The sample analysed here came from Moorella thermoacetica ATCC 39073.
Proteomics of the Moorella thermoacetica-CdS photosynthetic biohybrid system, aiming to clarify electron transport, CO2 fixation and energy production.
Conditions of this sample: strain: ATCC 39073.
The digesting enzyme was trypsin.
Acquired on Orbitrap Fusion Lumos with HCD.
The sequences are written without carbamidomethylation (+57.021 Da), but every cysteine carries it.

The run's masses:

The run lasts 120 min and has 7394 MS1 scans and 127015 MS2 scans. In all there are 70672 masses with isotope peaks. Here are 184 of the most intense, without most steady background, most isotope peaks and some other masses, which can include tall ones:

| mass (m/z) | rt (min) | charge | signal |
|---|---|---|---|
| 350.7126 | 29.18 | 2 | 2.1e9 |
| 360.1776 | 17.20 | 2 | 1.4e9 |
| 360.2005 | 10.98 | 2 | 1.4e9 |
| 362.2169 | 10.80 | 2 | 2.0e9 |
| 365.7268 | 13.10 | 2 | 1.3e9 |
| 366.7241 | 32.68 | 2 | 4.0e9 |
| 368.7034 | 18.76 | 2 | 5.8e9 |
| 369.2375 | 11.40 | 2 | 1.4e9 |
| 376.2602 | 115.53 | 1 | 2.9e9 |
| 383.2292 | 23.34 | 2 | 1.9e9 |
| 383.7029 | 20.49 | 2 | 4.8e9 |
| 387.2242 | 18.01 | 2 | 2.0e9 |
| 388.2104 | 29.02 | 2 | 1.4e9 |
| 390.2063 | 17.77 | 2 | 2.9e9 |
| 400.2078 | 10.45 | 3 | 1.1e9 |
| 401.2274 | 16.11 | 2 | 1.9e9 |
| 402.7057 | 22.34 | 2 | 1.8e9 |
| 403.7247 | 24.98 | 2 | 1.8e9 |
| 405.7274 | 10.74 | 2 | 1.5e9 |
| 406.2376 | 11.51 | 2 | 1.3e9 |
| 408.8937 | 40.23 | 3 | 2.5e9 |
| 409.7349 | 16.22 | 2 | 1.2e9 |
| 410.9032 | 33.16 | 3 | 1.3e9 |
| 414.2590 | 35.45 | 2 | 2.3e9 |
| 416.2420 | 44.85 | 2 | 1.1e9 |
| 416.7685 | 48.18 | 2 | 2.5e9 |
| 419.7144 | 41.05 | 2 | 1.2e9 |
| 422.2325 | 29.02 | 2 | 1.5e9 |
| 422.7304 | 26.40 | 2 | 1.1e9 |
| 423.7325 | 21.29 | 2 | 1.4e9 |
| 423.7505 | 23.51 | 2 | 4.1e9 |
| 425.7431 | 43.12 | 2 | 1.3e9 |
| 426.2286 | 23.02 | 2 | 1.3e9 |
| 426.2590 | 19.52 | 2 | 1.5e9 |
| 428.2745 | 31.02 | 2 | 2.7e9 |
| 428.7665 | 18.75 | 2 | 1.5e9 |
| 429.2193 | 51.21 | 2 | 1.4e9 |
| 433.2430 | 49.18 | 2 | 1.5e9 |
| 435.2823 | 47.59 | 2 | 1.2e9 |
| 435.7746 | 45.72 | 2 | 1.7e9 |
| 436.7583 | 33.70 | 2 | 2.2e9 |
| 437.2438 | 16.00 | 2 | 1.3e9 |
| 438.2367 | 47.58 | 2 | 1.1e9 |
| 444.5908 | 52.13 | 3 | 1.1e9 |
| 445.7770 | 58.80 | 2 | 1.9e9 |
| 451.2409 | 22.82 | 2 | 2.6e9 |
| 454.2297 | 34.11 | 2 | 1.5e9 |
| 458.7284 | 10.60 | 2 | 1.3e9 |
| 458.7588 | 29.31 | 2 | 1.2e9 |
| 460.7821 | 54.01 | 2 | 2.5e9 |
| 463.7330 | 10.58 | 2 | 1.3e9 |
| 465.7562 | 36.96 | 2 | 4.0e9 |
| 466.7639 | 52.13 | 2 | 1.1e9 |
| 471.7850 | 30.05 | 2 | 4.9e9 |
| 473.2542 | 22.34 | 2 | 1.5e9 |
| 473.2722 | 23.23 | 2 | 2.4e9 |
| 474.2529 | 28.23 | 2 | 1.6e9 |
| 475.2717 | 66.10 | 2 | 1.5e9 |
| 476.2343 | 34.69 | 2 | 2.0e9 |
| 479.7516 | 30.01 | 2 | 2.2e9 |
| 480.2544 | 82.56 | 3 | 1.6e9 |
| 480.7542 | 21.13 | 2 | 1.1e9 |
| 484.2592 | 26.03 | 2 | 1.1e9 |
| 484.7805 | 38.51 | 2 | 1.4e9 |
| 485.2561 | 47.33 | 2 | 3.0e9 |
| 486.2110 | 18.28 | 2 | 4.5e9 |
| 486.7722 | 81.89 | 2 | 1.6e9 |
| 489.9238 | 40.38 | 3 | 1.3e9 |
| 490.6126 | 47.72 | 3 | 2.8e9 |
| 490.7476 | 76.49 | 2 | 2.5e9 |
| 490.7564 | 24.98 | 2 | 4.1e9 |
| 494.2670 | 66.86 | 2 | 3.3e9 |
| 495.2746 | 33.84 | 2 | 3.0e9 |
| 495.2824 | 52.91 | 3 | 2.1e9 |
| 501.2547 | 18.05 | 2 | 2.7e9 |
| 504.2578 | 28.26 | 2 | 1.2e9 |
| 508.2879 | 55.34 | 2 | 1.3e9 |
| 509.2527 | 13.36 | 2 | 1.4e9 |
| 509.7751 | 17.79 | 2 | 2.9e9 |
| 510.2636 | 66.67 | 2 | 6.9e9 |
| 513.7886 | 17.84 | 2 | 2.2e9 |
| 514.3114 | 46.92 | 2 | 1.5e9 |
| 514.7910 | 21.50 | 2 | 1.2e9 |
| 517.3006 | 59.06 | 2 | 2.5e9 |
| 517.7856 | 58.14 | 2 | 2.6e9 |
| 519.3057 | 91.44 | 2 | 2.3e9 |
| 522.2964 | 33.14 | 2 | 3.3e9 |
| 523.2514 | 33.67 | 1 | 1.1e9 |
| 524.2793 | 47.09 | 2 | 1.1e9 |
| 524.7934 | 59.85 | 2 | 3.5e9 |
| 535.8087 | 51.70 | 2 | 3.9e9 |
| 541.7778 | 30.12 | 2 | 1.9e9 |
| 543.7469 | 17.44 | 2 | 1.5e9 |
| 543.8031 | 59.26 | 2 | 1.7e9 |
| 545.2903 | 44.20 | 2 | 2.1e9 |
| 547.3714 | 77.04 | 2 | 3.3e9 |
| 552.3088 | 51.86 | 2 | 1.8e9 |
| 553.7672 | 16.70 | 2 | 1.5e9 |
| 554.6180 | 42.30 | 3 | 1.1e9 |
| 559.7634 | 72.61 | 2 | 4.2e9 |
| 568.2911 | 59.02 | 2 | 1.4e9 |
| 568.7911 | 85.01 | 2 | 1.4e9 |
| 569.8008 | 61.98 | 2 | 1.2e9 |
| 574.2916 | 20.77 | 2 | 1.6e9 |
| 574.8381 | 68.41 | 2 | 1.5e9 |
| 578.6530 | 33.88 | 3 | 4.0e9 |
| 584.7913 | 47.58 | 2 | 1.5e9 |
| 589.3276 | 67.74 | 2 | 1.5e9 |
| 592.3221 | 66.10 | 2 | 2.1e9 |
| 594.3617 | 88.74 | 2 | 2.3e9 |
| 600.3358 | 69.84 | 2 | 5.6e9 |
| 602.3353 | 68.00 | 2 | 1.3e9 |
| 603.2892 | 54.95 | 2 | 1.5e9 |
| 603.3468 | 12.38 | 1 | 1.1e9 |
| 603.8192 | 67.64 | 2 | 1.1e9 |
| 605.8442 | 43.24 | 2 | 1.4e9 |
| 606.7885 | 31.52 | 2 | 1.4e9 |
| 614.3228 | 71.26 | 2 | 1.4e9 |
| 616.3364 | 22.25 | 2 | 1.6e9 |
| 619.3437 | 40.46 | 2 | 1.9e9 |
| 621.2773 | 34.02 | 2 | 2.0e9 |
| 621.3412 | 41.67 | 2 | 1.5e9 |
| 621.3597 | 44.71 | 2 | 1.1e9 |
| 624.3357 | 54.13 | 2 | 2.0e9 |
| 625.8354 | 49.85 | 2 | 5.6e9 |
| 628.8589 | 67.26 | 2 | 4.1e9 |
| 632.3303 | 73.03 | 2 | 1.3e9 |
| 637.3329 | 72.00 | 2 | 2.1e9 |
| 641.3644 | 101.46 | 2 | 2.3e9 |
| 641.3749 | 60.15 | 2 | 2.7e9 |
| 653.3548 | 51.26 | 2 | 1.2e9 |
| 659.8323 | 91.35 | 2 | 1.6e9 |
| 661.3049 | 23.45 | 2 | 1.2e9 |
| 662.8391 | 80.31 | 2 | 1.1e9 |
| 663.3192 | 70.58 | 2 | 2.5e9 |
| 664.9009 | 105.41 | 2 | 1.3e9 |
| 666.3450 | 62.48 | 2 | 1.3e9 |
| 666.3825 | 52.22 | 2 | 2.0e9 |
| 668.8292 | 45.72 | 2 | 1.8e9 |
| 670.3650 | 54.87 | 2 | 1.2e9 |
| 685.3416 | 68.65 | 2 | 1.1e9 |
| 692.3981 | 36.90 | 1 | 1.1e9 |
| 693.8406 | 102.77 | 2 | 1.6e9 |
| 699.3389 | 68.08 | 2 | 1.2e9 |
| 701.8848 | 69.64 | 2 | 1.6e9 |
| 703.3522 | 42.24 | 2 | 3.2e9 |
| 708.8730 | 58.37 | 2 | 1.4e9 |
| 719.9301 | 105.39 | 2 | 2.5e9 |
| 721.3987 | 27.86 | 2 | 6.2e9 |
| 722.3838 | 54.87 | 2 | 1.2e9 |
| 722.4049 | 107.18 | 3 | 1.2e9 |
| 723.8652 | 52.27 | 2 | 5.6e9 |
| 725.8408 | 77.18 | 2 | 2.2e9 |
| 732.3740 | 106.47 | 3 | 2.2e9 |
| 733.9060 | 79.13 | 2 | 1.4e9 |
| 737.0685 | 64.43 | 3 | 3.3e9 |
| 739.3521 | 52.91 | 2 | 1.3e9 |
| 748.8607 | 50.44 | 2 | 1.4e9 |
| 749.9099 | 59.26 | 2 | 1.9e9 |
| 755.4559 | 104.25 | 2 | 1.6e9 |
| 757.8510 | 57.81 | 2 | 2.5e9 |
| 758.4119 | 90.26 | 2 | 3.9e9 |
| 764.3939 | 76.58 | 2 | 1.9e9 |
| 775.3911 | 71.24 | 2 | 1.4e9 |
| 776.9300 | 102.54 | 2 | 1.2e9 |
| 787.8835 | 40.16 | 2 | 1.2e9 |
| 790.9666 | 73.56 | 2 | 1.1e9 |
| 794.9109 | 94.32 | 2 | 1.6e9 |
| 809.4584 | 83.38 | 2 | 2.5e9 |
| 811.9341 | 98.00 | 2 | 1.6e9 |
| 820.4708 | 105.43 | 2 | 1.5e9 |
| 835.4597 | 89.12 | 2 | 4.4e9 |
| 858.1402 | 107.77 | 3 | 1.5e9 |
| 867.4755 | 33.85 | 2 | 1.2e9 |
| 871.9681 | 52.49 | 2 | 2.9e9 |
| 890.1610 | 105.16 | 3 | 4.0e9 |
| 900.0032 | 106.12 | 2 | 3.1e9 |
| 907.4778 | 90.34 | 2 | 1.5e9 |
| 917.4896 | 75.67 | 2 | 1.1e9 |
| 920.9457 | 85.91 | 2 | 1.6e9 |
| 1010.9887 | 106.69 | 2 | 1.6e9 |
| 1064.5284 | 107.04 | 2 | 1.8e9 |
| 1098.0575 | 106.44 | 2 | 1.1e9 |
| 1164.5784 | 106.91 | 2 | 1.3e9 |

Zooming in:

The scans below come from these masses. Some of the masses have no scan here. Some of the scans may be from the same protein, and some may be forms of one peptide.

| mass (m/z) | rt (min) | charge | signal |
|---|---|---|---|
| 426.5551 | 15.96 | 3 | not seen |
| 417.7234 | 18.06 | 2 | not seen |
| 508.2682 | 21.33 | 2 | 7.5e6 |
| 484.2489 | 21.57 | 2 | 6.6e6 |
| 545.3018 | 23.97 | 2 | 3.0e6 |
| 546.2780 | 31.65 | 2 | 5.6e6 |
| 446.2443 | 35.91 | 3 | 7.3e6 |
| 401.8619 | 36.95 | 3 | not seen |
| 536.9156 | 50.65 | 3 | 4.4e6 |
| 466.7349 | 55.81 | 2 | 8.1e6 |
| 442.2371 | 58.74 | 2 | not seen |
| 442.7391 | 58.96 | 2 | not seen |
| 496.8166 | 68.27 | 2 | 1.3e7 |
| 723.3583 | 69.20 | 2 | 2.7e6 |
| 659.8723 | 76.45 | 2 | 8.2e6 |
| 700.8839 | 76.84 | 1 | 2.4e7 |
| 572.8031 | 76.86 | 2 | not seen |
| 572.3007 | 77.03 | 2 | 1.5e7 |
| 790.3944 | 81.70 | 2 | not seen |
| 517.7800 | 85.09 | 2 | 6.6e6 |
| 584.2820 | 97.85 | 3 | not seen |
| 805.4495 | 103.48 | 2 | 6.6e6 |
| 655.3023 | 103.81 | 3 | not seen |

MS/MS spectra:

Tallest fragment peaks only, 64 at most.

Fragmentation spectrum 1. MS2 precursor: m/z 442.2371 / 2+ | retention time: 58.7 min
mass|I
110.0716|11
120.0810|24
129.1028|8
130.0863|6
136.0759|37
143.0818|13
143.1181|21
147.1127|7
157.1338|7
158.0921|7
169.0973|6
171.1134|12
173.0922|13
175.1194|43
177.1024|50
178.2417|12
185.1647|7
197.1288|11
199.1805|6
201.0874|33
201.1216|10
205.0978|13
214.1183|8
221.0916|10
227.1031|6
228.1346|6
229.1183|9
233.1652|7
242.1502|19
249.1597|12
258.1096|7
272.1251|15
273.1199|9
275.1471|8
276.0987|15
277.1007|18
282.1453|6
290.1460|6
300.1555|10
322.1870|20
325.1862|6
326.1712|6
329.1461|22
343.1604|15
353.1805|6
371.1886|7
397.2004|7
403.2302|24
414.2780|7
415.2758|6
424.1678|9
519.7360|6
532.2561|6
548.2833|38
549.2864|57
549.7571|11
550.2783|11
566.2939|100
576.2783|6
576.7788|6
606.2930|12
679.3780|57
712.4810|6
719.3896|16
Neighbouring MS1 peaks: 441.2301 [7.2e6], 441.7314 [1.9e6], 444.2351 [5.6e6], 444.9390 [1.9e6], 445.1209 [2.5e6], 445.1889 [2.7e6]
Putative IDs:
* GFIYLDR: 99%
Source protein: Cytoplasmic chaperone TorD (Moth_1390, Q2RIN6)
What each peak is:
175.1194 y1
290.1460 y2
403.2302 y3
566.2939 y4
679.3780 y5
205.0978 b2
158.0921 y1-NH3
273.1199 y2-NH3
548.2833 y4-H2O
177.1024 a2
201.1216 int LD-CO
229.1183 int LD
120.0810 immonium F
136.0759 immonium Y

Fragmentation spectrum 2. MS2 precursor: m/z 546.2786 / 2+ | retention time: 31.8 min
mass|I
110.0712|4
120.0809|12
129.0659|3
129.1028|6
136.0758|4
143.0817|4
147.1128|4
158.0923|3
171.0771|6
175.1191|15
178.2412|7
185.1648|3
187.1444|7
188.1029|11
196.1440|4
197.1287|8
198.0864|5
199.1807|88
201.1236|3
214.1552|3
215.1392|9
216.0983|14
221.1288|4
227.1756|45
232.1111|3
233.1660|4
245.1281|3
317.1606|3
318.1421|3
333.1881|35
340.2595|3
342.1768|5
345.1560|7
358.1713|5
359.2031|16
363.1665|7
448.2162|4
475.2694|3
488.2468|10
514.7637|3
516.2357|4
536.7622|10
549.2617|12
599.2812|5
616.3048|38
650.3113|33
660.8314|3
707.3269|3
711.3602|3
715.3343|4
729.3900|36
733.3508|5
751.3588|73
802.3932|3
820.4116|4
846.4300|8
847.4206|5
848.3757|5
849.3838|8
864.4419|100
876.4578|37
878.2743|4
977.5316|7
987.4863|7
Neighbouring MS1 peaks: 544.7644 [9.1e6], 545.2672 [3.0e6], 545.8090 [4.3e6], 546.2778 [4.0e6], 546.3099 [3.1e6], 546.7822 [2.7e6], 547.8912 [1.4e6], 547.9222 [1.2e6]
Putative IDs:
* NTFIQEPSR: 99%
Source protein: Cytoplasmic chaperone TorD (Moth_1390, Q2RIN6)
What each peak is:
175.1191 y1
359.2031 y3
488.2468 y4
616.3048 y5
729.3900 y6
876.4578 y7
216.0983 b2
363.1665 b3
733.3508 b6
158.0923 y1-NH3
342.1768 y3-NH3
599.2812 y5-NH3
198.0864 b2-H2O
345.1560 b3-H2O
715.3343 b6-H2O
188.1029 a2
120.0809 immonium F

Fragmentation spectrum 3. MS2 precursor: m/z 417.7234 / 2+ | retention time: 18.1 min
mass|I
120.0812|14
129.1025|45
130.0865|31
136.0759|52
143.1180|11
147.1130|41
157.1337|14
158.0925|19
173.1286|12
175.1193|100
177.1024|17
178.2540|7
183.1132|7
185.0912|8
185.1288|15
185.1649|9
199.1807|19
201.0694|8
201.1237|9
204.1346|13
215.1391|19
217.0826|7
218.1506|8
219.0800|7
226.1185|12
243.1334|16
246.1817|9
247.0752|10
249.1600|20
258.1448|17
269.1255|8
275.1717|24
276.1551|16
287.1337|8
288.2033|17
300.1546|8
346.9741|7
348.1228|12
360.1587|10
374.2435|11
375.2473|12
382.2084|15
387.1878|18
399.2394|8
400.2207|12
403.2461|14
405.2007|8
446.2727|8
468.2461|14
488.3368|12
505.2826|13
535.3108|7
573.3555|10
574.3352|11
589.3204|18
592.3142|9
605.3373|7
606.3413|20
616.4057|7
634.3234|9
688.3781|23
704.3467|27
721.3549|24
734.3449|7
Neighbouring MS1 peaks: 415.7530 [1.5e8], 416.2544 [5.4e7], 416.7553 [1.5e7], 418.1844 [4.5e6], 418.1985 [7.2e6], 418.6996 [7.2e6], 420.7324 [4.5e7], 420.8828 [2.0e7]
Putative IDs:
* LSEMVAGK: 99%
Source protein: Cytoplasmic chaperone TorD (Moth_1390, Q2RIN6)
What each peak is:
147.1130 y1
204.1346 y2
275.1717 y3
374.2435 y4
505.2826 y5
634.3234 y6
721.3549 y7
201.1237 b2
129.1025 y1-H2O
130.0865 y1-NH3
258.1448 y3-NH3
183.1132 b2-H2O
173.1286 a2
348.1228 int SEM
360.1587 int EMV

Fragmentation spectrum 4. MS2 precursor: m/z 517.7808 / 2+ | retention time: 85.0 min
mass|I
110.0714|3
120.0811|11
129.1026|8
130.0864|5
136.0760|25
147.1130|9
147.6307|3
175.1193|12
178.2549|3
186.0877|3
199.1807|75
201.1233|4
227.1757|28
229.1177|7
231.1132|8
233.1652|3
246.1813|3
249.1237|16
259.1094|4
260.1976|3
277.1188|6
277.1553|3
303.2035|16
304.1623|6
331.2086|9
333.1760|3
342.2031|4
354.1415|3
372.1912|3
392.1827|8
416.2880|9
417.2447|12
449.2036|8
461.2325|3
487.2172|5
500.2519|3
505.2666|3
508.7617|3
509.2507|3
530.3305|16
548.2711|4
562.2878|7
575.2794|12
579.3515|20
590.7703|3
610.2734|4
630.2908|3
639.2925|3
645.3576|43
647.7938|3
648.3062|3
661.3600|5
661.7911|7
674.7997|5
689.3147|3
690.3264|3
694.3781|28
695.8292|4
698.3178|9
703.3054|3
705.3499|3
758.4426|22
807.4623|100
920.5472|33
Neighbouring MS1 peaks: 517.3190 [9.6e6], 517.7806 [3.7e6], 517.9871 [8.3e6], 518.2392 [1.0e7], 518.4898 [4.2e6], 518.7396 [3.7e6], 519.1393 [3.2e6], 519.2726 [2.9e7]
Putative IDs:
* EFIDLLER: 99%
Source protein: Cytoplasmic chaperone TorD (Moth_1390, Q2RIN6)
What each peak is:
175.1193 y1
304.1623 y2
417.2447 y3
530.3305 y4
645.3576 y5
758.4426 y6
277.1188 b2
259.1094 b2-H2O
372.1912 b3-H2O
487.2172 b4-H2O
249.1237 a2
342.2031 int IDL
120.0811 immonium F
Likely co-fragmented peptide: ILLDYLGVK (2+), giving y1 147.1130, b2 227.1757, y2 246.1813, y3 303.2035, y4 416.2880, y5 579.3515, y6 694.3781, y7 807.4623, y8 920.5472

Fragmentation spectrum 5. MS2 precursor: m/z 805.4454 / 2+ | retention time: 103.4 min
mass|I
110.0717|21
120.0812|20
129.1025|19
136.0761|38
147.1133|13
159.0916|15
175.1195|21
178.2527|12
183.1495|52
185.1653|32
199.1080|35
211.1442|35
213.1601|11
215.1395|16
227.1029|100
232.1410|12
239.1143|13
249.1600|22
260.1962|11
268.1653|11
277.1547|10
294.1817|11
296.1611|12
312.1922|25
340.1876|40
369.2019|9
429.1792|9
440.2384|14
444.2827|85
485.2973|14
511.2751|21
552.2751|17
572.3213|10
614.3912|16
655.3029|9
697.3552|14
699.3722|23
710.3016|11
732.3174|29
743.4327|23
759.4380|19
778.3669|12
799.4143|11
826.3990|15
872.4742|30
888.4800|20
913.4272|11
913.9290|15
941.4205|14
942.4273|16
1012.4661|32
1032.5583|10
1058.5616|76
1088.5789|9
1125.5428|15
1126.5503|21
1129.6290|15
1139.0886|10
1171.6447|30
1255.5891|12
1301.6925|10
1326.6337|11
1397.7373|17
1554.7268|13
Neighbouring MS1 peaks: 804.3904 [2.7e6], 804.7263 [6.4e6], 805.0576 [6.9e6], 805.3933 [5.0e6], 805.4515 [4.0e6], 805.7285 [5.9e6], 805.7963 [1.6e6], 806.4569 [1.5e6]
Putative IDs:
* VLPEIWEEGLPSLK: 99%
Source protein: Transcriptional regulator, TetR family (Moth_2332, Q2RG20)
What each peak is:
147.1133 y1
260.1962 y2
444.2827 y4
614.3912 y6
743.4327 y7
872.4742 y8
1058.5616 y9
1171.6447 y10
1397.7373 y12
699.3722 y12++
213.1601 b2
129.1025 y1-H2O
185.1653 a2
268.1653 int GLP
340.1876 int LPE
159.0916 immonium W

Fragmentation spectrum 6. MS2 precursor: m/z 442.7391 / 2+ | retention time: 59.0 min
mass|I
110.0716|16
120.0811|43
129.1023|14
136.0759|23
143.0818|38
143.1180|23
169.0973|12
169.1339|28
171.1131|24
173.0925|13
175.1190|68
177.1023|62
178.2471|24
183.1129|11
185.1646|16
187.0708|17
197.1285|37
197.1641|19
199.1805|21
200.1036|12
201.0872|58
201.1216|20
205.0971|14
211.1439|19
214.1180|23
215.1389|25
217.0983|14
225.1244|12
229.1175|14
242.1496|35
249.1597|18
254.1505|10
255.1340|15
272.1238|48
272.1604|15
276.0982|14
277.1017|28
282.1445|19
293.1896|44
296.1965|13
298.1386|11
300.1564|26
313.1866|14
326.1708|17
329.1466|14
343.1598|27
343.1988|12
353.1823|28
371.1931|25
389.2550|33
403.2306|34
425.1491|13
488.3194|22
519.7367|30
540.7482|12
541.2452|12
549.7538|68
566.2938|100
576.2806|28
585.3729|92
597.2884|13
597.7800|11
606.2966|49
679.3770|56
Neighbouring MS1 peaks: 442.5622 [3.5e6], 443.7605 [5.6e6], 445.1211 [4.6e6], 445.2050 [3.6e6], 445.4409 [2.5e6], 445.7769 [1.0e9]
Putative IDs:
* GFIYLDR with an M+1 precursor: 90%
Source protein: Cytoplasmic chaperone TorD (Moth_1390, Q2RIN6)
What each peak is:
175.1190 y1
403.2306 y3
566.2938 y4
679.3770 y5
205.0971 b2
177.1023 a2
120.0811 immonium F
136.0759 immonium Y

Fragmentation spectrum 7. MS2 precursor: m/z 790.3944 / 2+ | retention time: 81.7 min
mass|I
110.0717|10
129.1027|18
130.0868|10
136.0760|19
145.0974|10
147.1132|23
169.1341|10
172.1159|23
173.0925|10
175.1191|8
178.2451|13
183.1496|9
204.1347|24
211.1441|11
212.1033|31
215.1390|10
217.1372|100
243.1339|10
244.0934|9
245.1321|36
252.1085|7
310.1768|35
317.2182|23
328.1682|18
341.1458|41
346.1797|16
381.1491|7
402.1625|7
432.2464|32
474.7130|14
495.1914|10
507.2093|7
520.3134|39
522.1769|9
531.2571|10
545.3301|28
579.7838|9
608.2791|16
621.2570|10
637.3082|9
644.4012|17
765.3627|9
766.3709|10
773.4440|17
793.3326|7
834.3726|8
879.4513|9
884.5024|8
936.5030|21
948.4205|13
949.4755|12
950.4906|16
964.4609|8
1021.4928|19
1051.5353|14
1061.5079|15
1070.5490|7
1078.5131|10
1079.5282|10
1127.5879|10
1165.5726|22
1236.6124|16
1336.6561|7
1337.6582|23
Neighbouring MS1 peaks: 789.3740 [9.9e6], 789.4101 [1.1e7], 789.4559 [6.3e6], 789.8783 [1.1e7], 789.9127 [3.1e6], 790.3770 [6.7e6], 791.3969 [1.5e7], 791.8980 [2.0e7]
Putative IDs:
* LMAWEALQGGNYAR: 70%
Source protein: Transcriptional regulator, TetR family (Moth_2332, Q2RG20), if the peptide is right
What each peak is:
175.1191 y1
637.3082 y6
765.3627 y7
949.4755 y9
1078.5131 y10
245.1321 b2
1061.5079 y10-NH3
531.2571 y10-NH3++
217.1372 a2
136.0760 immonium Y

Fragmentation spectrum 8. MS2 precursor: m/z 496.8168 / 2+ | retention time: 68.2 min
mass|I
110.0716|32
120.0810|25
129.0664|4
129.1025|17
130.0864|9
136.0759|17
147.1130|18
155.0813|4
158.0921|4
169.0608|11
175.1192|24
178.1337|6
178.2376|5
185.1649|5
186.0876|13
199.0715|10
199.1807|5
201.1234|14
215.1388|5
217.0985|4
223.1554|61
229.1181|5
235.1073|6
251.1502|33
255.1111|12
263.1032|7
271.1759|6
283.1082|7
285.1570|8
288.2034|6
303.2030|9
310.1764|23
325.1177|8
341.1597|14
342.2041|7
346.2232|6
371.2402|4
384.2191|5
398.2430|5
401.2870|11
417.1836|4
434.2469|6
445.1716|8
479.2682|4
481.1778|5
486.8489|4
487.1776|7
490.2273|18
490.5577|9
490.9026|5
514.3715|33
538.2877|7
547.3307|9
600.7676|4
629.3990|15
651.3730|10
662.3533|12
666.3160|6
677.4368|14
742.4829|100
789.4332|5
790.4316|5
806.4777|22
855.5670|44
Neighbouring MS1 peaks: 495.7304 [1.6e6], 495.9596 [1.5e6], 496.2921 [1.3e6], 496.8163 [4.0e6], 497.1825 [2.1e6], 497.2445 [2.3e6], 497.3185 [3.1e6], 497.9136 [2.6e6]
Putative IDs:
* HIIDLILR: 99%
Source protein: Transcriptional regulator, TetR family (Moth_2332, Q2RG20)
What each peak is:
175.1192 y1
288.2034 y2
401.2870 y3
514.3715 y4
629.3990 y5
742.4829 y6
855.5670 y7
251.1502 b2
158.0921 y1-NH3
271.1759 y2-NH3
346.2232 b3-H2O
223.1554 a2
201.1234 int ID-CO
229.1181 int ID
342.2041 int IID
110.0716 immonium H

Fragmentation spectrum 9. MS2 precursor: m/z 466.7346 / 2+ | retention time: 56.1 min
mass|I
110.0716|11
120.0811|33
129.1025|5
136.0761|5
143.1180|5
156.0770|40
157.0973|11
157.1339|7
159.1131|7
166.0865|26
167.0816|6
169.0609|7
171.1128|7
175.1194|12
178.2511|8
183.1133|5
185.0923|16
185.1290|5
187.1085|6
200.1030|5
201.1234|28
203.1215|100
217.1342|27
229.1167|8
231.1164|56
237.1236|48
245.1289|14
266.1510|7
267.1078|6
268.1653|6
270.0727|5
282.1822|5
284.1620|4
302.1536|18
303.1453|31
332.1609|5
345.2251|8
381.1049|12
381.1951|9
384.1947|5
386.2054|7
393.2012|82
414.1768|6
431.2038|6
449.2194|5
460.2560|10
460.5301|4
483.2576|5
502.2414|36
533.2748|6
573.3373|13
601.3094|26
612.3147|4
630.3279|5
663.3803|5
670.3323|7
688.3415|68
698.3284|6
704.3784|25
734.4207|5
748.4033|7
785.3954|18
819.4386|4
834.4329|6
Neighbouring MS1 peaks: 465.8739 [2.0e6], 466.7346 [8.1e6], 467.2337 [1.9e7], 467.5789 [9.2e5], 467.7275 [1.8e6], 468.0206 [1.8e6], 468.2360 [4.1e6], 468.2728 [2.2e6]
Putative IDs: no reliable match

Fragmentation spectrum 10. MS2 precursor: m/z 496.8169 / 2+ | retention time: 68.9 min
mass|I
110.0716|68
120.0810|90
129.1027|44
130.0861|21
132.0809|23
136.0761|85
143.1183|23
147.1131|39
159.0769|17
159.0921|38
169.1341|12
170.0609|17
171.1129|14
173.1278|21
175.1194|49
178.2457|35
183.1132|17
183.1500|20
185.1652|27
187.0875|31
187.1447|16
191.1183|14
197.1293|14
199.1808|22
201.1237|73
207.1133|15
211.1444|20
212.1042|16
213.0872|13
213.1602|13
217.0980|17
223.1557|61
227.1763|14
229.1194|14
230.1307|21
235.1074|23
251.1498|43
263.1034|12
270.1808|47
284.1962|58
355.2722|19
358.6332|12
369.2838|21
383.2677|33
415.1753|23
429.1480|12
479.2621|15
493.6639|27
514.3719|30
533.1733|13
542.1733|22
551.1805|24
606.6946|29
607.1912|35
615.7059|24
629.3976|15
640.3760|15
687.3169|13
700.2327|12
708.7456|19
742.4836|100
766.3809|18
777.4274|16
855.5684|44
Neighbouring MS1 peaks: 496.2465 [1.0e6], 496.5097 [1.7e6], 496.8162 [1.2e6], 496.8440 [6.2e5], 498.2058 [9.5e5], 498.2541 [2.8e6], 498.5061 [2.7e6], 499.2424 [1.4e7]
Same precursor as scan 8. Recurring here: scan 8's b2, y1, y4, y5, y6 and y7.
Putative IDs:
* HIIDLILR: 99%
Source protein: Transcriptional regulator, TetR family (Moth_2332, Q2RG20)
What each peak is:
175.1194 y1
514.3719 y4
629.3976 y5
742.4836 y6
855.5684 y7
251.1498 b2
479.2621 b4
223.1557 a2
110.0716 immonium H

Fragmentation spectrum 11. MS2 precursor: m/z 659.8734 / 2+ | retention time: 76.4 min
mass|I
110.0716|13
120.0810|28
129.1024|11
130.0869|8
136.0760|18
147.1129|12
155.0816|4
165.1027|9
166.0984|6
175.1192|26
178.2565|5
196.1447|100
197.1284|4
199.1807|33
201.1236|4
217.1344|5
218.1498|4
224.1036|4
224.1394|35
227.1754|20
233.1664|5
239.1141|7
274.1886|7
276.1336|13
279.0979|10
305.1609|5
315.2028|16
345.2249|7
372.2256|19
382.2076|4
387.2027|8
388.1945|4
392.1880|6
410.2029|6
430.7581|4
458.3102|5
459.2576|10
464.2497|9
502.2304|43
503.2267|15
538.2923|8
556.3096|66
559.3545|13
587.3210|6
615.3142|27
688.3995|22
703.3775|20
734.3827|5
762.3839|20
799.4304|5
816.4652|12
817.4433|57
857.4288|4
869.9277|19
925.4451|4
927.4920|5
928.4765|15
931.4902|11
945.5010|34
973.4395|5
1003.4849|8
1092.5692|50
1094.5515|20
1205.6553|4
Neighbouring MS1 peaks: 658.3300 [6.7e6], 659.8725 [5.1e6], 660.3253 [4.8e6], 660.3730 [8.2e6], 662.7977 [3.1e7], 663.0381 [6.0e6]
Putative IDs:
* LLFQEETLAVR: 99%
Source protein: Cytoplasmic chaperone TorD (Moth_1390, Q2RIN6)
What each peak is:
175.1192 y1
274.1886 y2
345.2249 y3
458.3102 y4
559.3545 y5
688.3995 y6
817.4433 y7
945.5010 y8
1092.5692 y9
1205.6553 y10
227.1754 b2
799.4304 y7-H2O
927.4920 y8-H2O
928.4765 y8-NH3
464.2497 y8-H2O++
199.1807 a2
120.0810 immonium F

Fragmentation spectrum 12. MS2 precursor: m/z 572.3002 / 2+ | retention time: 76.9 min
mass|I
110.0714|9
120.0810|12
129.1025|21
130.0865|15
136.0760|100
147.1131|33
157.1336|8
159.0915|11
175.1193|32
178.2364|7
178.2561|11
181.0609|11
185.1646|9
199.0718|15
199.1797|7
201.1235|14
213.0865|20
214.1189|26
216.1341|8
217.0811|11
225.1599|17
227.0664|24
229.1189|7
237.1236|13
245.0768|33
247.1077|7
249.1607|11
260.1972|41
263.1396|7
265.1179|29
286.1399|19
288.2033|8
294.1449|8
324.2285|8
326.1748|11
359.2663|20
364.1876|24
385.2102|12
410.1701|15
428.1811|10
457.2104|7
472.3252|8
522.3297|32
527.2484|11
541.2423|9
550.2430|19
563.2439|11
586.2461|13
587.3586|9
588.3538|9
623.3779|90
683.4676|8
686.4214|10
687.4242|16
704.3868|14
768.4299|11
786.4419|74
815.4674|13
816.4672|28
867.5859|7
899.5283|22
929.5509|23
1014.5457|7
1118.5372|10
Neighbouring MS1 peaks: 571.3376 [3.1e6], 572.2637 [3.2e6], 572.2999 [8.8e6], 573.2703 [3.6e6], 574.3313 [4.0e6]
Putative IDs:
* EDLYTYVLK: 99%
Source protein: Transcriptional regulator, TetR family (Moth_2332, Q2RG20)
What each peak is:
147.1131 y1
260.1972 y2
359.2663 y3
522.3297 y4
623.3779 y5
786.4419 y6
899.5283 y7
1014.5457 y8
245.0768 b2
129.1025 y1-H2O
130.0865 y1-NH3
768.4299 y6-H2O
385.2102 y6-NH3++
227.0664 b2-H2O
217.0811 a2
201.1235 int DL-CO
229.1189 int DL
237.1236 int YT-CO
247.1077 int YT-H2O
263.1396 int YV
265.1179 int YT
364.1876 int TYV
410.1701 int YTY-H2O
428.1811 int YTY
527.2484 int YTYV
136.0760 immonium Y

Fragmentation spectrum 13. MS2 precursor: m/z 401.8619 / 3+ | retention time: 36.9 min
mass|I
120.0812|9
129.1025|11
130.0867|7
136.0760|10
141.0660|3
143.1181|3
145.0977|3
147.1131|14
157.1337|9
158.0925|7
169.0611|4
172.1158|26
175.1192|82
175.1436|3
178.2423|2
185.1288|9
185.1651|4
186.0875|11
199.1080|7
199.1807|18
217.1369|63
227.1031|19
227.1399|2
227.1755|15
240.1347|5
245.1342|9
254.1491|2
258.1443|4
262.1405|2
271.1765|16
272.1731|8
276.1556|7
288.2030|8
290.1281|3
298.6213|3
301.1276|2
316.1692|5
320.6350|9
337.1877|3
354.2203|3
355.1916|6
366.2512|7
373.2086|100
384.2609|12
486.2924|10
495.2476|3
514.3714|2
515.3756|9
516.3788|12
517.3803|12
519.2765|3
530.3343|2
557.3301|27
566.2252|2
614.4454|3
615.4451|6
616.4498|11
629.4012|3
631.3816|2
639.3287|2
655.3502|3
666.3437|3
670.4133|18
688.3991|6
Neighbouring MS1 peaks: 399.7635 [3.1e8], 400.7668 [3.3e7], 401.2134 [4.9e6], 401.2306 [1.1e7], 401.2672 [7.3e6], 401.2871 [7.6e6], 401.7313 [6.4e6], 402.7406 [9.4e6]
Putative IDs: not identified

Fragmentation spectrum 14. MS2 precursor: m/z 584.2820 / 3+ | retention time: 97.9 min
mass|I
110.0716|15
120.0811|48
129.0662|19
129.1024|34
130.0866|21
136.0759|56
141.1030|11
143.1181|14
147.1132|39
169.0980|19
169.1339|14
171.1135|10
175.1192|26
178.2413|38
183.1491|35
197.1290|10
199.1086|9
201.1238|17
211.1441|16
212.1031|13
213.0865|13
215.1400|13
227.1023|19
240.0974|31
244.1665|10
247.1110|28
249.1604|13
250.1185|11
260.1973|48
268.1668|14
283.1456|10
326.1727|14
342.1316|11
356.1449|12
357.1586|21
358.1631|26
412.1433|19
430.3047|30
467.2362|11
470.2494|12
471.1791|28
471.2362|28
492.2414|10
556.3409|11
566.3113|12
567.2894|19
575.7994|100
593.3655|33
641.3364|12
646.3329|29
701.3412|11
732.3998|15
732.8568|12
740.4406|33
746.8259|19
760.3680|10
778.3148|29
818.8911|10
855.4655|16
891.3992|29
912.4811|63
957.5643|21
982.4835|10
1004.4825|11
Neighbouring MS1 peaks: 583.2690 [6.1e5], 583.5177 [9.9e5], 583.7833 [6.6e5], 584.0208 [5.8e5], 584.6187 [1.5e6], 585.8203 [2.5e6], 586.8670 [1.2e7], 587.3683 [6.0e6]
Putative IDs:
* N[Deamidated]YFYFLAANPNYPR: 20%
* KSRLDWTIMEVDEE: 10%
* NYFYFLAANPNYPR with an M+1 precursor: 5%
Source protein: Transcriptional regulator, TetR family (Moth_2332, Q2RG20), if the peptide is right
What each peak is, taking the likeliest candidate:
175.1192 y1
646.3329 y5
760.3680 y6
120.0811 immonium F
136.0759 immonium Y

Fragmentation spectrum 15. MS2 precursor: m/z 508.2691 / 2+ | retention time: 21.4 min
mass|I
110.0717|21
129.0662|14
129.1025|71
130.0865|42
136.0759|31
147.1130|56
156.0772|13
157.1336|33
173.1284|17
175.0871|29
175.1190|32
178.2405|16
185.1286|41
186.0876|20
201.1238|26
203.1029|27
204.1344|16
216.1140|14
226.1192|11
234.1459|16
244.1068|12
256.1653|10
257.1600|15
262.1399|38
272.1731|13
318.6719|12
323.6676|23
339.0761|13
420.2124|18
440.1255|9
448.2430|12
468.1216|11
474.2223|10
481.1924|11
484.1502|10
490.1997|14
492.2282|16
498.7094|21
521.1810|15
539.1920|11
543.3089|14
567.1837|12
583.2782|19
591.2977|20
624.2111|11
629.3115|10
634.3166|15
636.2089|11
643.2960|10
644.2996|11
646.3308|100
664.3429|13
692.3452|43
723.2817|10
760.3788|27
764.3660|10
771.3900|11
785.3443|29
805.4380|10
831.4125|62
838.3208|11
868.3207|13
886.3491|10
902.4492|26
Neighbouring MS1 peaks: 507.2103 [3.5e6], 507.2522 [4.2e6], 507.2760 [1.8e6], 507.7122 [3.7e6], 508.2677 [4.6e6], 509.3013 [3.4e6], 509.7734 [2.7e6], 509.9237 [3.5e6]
Putative IDs:
* LAANPNYPR: 99%
Source protein: Transcriptional regulator, TetR family (Moth_2332, Q2RG20)
What each peak is:
175.1190 y1
272.1731 y2
646.3308 y5
323.6676 y5++
760.3788 y6
831.4125 y7
902.4492 y8
185.1286 b2
256.1653 b3
157.1336 a2
136.0759 immonium Y

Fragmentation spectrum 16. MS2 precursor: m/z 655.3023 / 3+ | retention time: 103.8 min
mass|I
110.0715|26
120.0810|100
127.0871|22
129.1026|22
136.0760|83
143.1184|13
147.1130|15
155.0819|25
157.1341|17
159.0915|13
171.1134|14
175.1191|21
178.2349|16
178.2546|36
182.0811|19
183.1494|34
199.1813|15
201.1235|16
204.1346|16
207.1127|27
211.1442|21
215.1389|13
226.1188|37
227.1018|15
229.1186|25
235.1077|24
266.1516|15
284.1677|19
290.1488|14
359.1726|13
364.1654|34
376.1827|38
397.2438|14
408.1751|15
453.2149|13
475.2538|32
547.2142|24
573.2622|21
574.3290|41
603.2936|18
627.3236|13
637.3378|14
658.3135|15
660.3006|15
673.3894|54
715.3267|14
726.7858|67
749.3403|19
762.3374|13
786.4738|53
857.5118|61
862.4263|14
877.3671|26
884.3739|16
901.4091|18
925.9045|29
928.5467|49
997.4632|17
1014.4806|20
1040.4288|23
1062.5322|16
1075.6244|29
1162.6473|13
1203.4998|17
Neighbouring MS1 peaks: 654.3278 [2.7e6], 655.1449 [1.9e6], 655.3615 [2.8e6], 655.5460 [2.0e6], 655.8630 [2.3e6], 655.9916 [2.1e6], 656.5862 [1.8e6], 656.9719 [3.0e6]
Putative IDs: no confident match
Seems to contain ions of: FSFAALVVVGDGK (2+), giving y1 147.1130, y2 204.1346, b2 235.1077, y4 376.1827, b4 453.2149, y5 475.2538, b6 637.3378, y7 673.3894, y8 786.4738, y9 857.5118, y10 928.5467, y12 1162.6473

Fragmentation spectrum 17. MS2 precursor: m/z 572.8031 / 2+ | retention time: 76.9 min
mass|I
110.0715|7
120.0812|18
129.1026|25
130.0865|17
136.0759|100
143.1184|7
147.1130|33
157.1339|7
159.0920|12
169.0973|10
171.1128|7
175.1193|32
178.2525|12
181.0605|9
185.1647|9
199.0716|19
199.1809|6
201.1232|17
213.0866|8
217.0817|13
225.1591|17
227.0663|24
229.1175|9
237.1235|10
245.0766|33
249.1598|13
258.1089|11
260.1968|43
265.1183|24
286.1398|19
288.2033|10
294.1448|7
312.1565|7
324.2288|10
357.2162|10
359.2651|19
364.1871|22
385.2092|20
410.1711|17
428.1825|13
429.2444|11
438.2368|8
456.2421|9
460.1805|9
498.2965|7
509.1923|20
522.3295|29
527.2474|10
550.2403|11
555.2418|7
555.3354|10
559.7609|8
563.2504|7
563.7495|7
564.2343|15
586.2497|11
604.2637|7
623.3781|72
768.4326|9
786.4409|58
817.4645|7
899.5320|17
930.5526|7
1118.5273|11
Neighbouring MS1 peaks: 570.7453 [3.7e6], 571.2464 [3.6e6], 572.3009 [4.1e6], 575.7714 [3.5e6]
Putative IDs:
* EDLYTYVLK with an M+1 precursor: 99%
Source protein: Transcriptional regulator, TetR family (Moth_2332, Q2RG20)
What each peak is:
147.1130 y1
260.1968 y2
359.2651 y3
522.3295 y4
623.3781 y5
786.4409 y6
899.5320 y7
245.0766 b2
129.1026 y1-H2O
130.0865 y1-NH3
768.4326 y6-H2O
385.2092 y6-NH3++
227.0663 b2-H2O
604.2637 b5-H2O
217.0817 a2
201.1232 int DL-CO
229.1175 int DL
237.1235 int YT-CO
265.1183 int YT
364.1871 int TYV
410.1711 int YTY-H2O
428.1825 int YTY
527.2474 int YTYV
136.0759 immonium Y

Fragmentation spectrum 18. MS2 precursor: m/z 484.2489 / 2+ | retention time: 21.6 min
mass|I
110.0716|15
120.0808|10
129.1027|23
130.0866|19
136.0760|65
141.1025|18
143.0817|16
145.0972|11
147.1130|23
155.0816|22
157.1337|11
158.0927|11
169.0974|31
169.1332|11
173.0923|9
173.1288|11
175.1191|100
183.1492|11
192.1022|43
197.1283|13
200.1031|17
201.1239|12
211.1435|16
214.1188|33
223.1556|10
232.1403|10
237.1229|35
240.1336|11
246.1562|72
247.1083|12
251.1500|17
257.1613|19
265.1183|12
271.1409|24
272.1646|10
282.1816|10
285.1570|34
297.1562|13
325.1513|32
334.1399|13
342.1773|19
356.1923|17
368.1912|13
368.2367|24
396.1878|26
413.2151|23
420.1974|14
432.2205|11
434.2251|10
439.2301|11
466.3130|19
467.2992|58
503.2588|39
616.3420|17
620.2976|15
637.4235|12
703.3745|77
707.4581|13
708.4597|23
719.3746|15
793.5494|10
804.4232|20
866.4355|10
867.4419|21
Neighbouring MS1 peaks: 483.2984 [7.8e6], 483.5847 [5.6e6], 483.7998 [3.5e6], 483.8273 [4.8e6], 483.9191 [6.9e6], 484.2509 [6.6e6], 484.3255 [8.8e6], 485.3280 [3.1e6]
Putative IDs:
* YTSLAADAR: 90%
Source protein: Cytoplasmic chaperone TorD (Moth_1390, Q2RIN6)
What each peak is:
175.1191 y1
246.1562 y2
432.2205 y4
503.2588 y5
616.3420 y6
703.3745 y7
804.4232 y8
265.1183 b2
158.0927 y1-NH3
247.1083 b2-H2O
334.1399 b3-H2O
237.1229 a2
136.0760 immonium Y

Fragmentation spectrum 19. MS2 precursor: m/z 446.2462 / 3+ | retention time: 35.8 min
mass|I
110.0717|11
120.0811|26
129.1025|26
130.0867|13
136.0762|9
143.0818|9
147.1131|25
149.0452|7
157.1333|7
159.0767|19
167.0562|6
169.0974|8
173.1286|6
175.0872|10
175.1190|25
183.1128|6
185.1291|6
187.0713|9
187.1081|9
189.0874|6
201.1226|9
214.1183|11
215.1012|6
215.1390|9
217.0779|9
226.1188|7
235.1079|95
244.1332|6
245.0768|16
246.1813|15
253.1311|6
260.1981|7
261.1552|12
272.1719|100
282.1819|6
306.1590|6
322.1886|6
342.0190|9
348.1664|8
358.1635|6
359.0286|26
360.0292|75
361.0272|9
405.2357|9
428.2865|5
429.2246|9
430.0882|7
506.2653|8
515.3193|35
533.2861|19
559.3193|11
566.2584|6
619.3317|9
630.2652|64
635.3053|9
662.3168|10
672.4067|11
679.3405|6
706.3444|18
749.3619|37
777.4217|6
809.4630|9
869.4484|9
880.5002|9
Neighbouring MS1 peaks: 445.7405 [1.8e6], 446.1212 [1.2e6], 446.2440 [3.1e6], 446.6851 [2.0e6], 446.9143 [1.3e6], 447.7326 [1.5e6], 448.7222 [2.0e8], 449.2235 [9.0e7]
Putative IDs:
* VDEIAHLAQVNK: 90%
Source protein: Transcriptional regulator, TetR family (Moth_2332, Q2RG20)
What each peak is:
147.1131 y1
261.1552 y2
559.3193 y5
672.4067 y6
809.4630 y7
405.2357 y7++
880.5002 y8
619.3317 y11++
215.1012 b2
129.1025 y1-H2O
130.0867 y1-NH3
187.1081 a2
110.0717 immonium H

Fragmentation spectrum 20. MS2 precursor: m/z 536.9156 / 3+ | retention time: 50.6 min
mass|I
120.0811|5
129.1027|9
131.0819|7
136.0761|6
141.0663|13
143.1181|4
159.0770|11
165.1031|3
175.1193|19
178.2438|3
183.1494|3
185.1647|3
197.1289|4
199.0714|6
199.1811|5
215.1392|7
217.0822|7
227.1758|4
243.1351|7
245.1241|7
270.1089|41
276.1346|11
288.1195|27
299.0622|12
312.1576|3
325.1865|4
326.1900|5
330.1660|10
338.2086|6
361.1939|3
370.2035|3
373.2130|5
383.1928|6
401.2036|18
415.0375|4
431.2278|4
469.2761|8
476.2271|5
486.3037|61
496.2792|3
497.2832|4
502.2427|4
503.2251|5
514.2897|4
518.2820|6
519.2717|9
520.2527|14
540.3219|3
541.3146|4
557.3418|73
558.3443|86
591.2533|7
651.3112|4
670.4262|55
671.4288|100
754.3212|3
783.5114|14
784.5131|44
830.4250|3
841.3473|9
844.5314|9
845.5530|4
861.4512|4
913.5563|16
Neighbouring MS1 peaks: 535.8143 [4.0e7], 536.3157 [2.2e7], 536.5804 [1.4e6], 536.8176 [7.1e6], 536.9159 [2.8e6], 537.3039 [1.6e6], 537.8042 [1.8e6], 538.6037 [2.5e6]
Putative IDs: unassigned
Seems to contain ions of: ASELLAPTLR (2+), giving b2 159.0770, y1 175.1193, b3 288.1195, b4 401.2036, y4 486.3037, b5 514.2897, y5 557.3418, y6 670.4262, y7 783.5114

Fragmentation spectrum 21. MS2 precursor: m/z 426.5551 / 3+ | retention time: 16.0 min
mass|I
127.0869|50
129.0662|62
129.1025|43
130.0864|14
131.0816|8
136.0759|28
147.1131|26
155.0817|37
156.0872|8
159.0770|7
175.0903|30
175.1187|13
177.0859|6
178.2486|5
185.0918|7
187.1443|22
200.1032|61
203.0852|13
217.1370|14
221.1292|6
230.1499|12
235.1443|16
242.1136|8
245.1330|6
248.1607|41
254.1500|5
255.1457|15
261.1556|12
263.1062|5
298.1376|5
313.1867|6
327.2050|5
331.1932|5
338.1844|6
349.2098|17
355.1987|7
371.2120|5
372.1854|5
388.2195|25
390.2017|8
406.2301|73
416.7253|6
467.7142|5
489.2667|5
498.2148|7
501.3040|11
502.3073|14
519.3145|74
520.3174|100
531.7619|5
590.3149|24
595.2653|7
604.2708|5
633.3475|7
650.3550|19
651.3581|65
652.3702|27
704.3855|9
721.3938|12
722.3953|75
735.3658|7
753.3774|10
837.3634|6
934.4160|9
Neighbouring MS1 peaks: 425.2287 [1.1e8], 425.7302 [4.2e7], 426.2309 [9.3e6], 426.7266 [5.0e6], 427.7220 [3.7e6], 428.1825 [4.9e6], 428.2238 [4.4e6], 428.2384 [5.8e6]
Putative IDs: no confident match
Seems to contain ions of: GAAMIGTTK (2+), giving b2 129.0662, y1 147.1131, b3 200.1032, y2 248.1607, y3 349.2098, y4 406.2301, y5 519.3145, y6 650.3550, y7 721.3938

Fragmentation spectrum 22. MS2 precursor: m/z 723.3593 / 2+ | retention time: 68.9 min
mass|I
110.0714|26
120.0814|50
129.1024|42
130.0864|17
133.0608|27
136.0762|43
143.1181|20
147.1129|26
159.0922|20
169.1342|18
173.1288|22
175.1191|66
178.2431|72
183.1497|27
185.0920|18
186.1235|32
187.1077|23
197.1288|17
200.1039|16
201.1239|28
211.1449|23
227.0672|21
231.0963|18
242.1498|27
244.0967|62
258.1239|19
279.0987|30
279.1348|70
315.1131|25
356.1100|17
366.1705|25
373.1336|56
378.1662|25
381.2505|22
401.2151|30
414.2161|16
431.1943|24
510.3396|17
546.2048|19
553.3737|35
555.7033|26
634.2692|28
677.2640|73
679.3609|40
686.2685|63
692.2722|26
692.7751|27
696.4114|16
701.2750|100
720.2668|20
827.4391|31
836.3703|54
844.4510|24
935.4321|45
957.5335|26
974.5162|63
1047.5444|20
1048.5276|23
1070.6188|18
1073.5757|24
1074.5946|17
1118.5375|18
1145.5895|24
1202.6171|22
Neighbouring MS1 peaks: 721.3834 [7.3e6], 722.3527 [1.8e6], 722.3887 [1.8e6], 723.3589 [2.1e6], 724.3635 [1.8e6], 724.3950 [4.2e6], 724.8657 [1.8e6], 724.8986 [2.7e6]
Putative IDs:
* DQEVFMADHLLK: 99%
Source protein: Cytoplasmic chaperone TorD (Moth_1390, Q2RIN6)
What each peak is:
147.1129 y1
510.3396 y4
696.4114 y6
827.4391 y7
974.5162 y8
1073.5757 y9
1202.6171 y10
244.0967 b2
373.1336 b3
129.1024 y1-H2O
130.0864 y1-NH3
227.0672 b2-NH3
356.1100 b3-NH3
110.0714 immonium H
120.0814 immonium F

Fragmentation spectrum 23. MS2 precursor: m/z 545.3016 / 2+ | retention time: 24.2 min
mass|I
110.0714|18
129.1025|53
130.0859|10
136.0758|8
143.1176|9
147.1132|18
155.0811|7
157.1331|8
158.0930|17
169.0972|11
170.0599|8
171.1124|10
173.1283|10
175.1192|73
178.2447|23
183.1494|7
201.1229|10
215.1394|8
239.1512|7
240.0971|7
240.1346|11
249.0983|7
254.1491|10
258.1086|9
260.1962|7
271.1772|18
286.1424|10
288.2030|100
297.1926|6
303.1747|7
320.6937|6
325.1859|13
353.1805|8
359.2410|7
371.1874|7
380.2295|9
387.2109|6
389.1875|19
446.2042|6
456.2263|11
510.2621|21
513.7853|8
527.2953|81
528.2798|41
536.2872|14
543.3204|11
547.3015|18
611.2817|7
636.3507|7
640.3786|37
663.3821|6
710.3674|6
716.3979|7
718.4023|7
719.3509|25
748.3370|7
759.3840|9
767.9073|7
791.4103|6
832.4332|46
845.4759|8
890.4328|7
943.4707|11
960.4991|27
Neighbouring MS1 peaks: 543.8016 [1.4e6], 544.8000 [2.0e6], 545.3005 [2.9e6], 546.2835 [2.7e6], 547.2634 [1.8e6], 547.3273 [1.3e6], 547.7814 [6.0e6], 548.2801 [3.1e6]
Putative IDs: unassigned

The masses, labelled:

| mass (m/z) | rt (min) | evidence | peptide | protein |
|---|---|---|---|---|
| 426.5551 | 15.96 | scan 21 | unassigned | - |
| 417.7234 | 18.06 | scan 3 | LSEMVAGK | Cytoplasmic chaperone TorD (Q2RIN6) |
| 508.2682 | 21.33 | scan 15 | LAANPNYPR | Transcriptional regulator, TetR family (Q2RG20) |
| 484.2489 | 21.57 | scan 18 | YTSLAADAR | Cytoplasmic chaperone TorD (Q2RIN6) |
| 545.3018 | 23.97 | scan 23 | unassigned | - |
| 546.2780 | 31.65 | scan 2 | NTFIQEPSR | Cytoplasmic chaperone TorD (Q2RIN6) |
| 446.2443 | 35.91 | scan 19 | VDEIAHLAQVNK | Transcriptional regulator, TetR family (Q2RG20) |
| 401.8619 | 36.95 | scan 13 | unassigned | - |
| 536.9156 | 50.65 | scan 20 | unassigned | - |
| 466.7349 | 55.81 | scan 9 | unassigned | - |
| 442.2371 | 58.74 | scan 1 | GFIYLDR | Cytoplasmic chaperone TorD (Q2RIN6) |
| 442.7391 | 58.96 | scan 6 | GFIYLDR with an M+1 precursor | Cytoplasmic chaperone TorD (Q2RIN6) |
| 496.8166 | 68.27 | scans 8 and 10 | HIIDLILR | Transcriptional regulator, TetR family (Q2RG20) |
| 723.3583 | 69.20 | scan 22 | DQEVFMADHLLK | Cytoplasmic chaperone TorD (Q2RIN6) |
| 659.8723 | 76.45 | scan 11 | LLFQEETLAVR | Cytoplasmic chaperone TorD (Q2RIN6) |
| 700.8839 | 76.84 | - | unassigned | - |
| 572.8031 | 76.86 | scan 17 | EDLYTYVLK with an M+1 precursor | Transcriptional regulator, TetR family (Q2RG20) |
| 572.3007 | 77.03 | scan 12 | EDLYTYVLK | Transcriptional regulator, TetR family (Q2RG20) |
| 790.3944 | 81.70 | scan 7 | LMAWEALQGGNYAR (uncertain) | Transcriptional regulator, TetR family (Q2RG20), if the peptide is right |
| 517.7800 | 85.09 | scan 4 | EFIDLLER | Cytoplasmic chaperone TorD (Q2RIN6) |
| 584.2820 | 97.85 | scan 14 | N[Deamidated]YFYFLAANPNYPR (only a guess) | Transcriptional regulator, TetR family (Q2RG20), if the peptide is right |
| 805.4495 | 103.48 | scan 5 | VLPEIWEEGLPSLK | Transcriptional regulator, TetR family (Q2RG20) |
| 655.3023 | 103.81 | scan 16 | unassigned | - |

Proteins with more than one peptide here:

- Scans 1, 2, 3, 4, 6, 11, 18 and 22: 7 peptides of Cytoplasmic chaperone TorD (Moth_1390, Q2RIN6). These scans cover residues 28-44, 74-82, 118-128, 159-166, 181-192 and 219-225 of its 236 residues.
- Scans 5, 8, 10, 12, 15, 17 and 19: 5 peptides of Transcriptional regulator, TetR family (Moth_2332, Q2RG20). These scans cover residues 30-41, 52-60, 95-103, 119-132 and 191-198 of its 202 residues. Scans 7 and 14 may belong here too.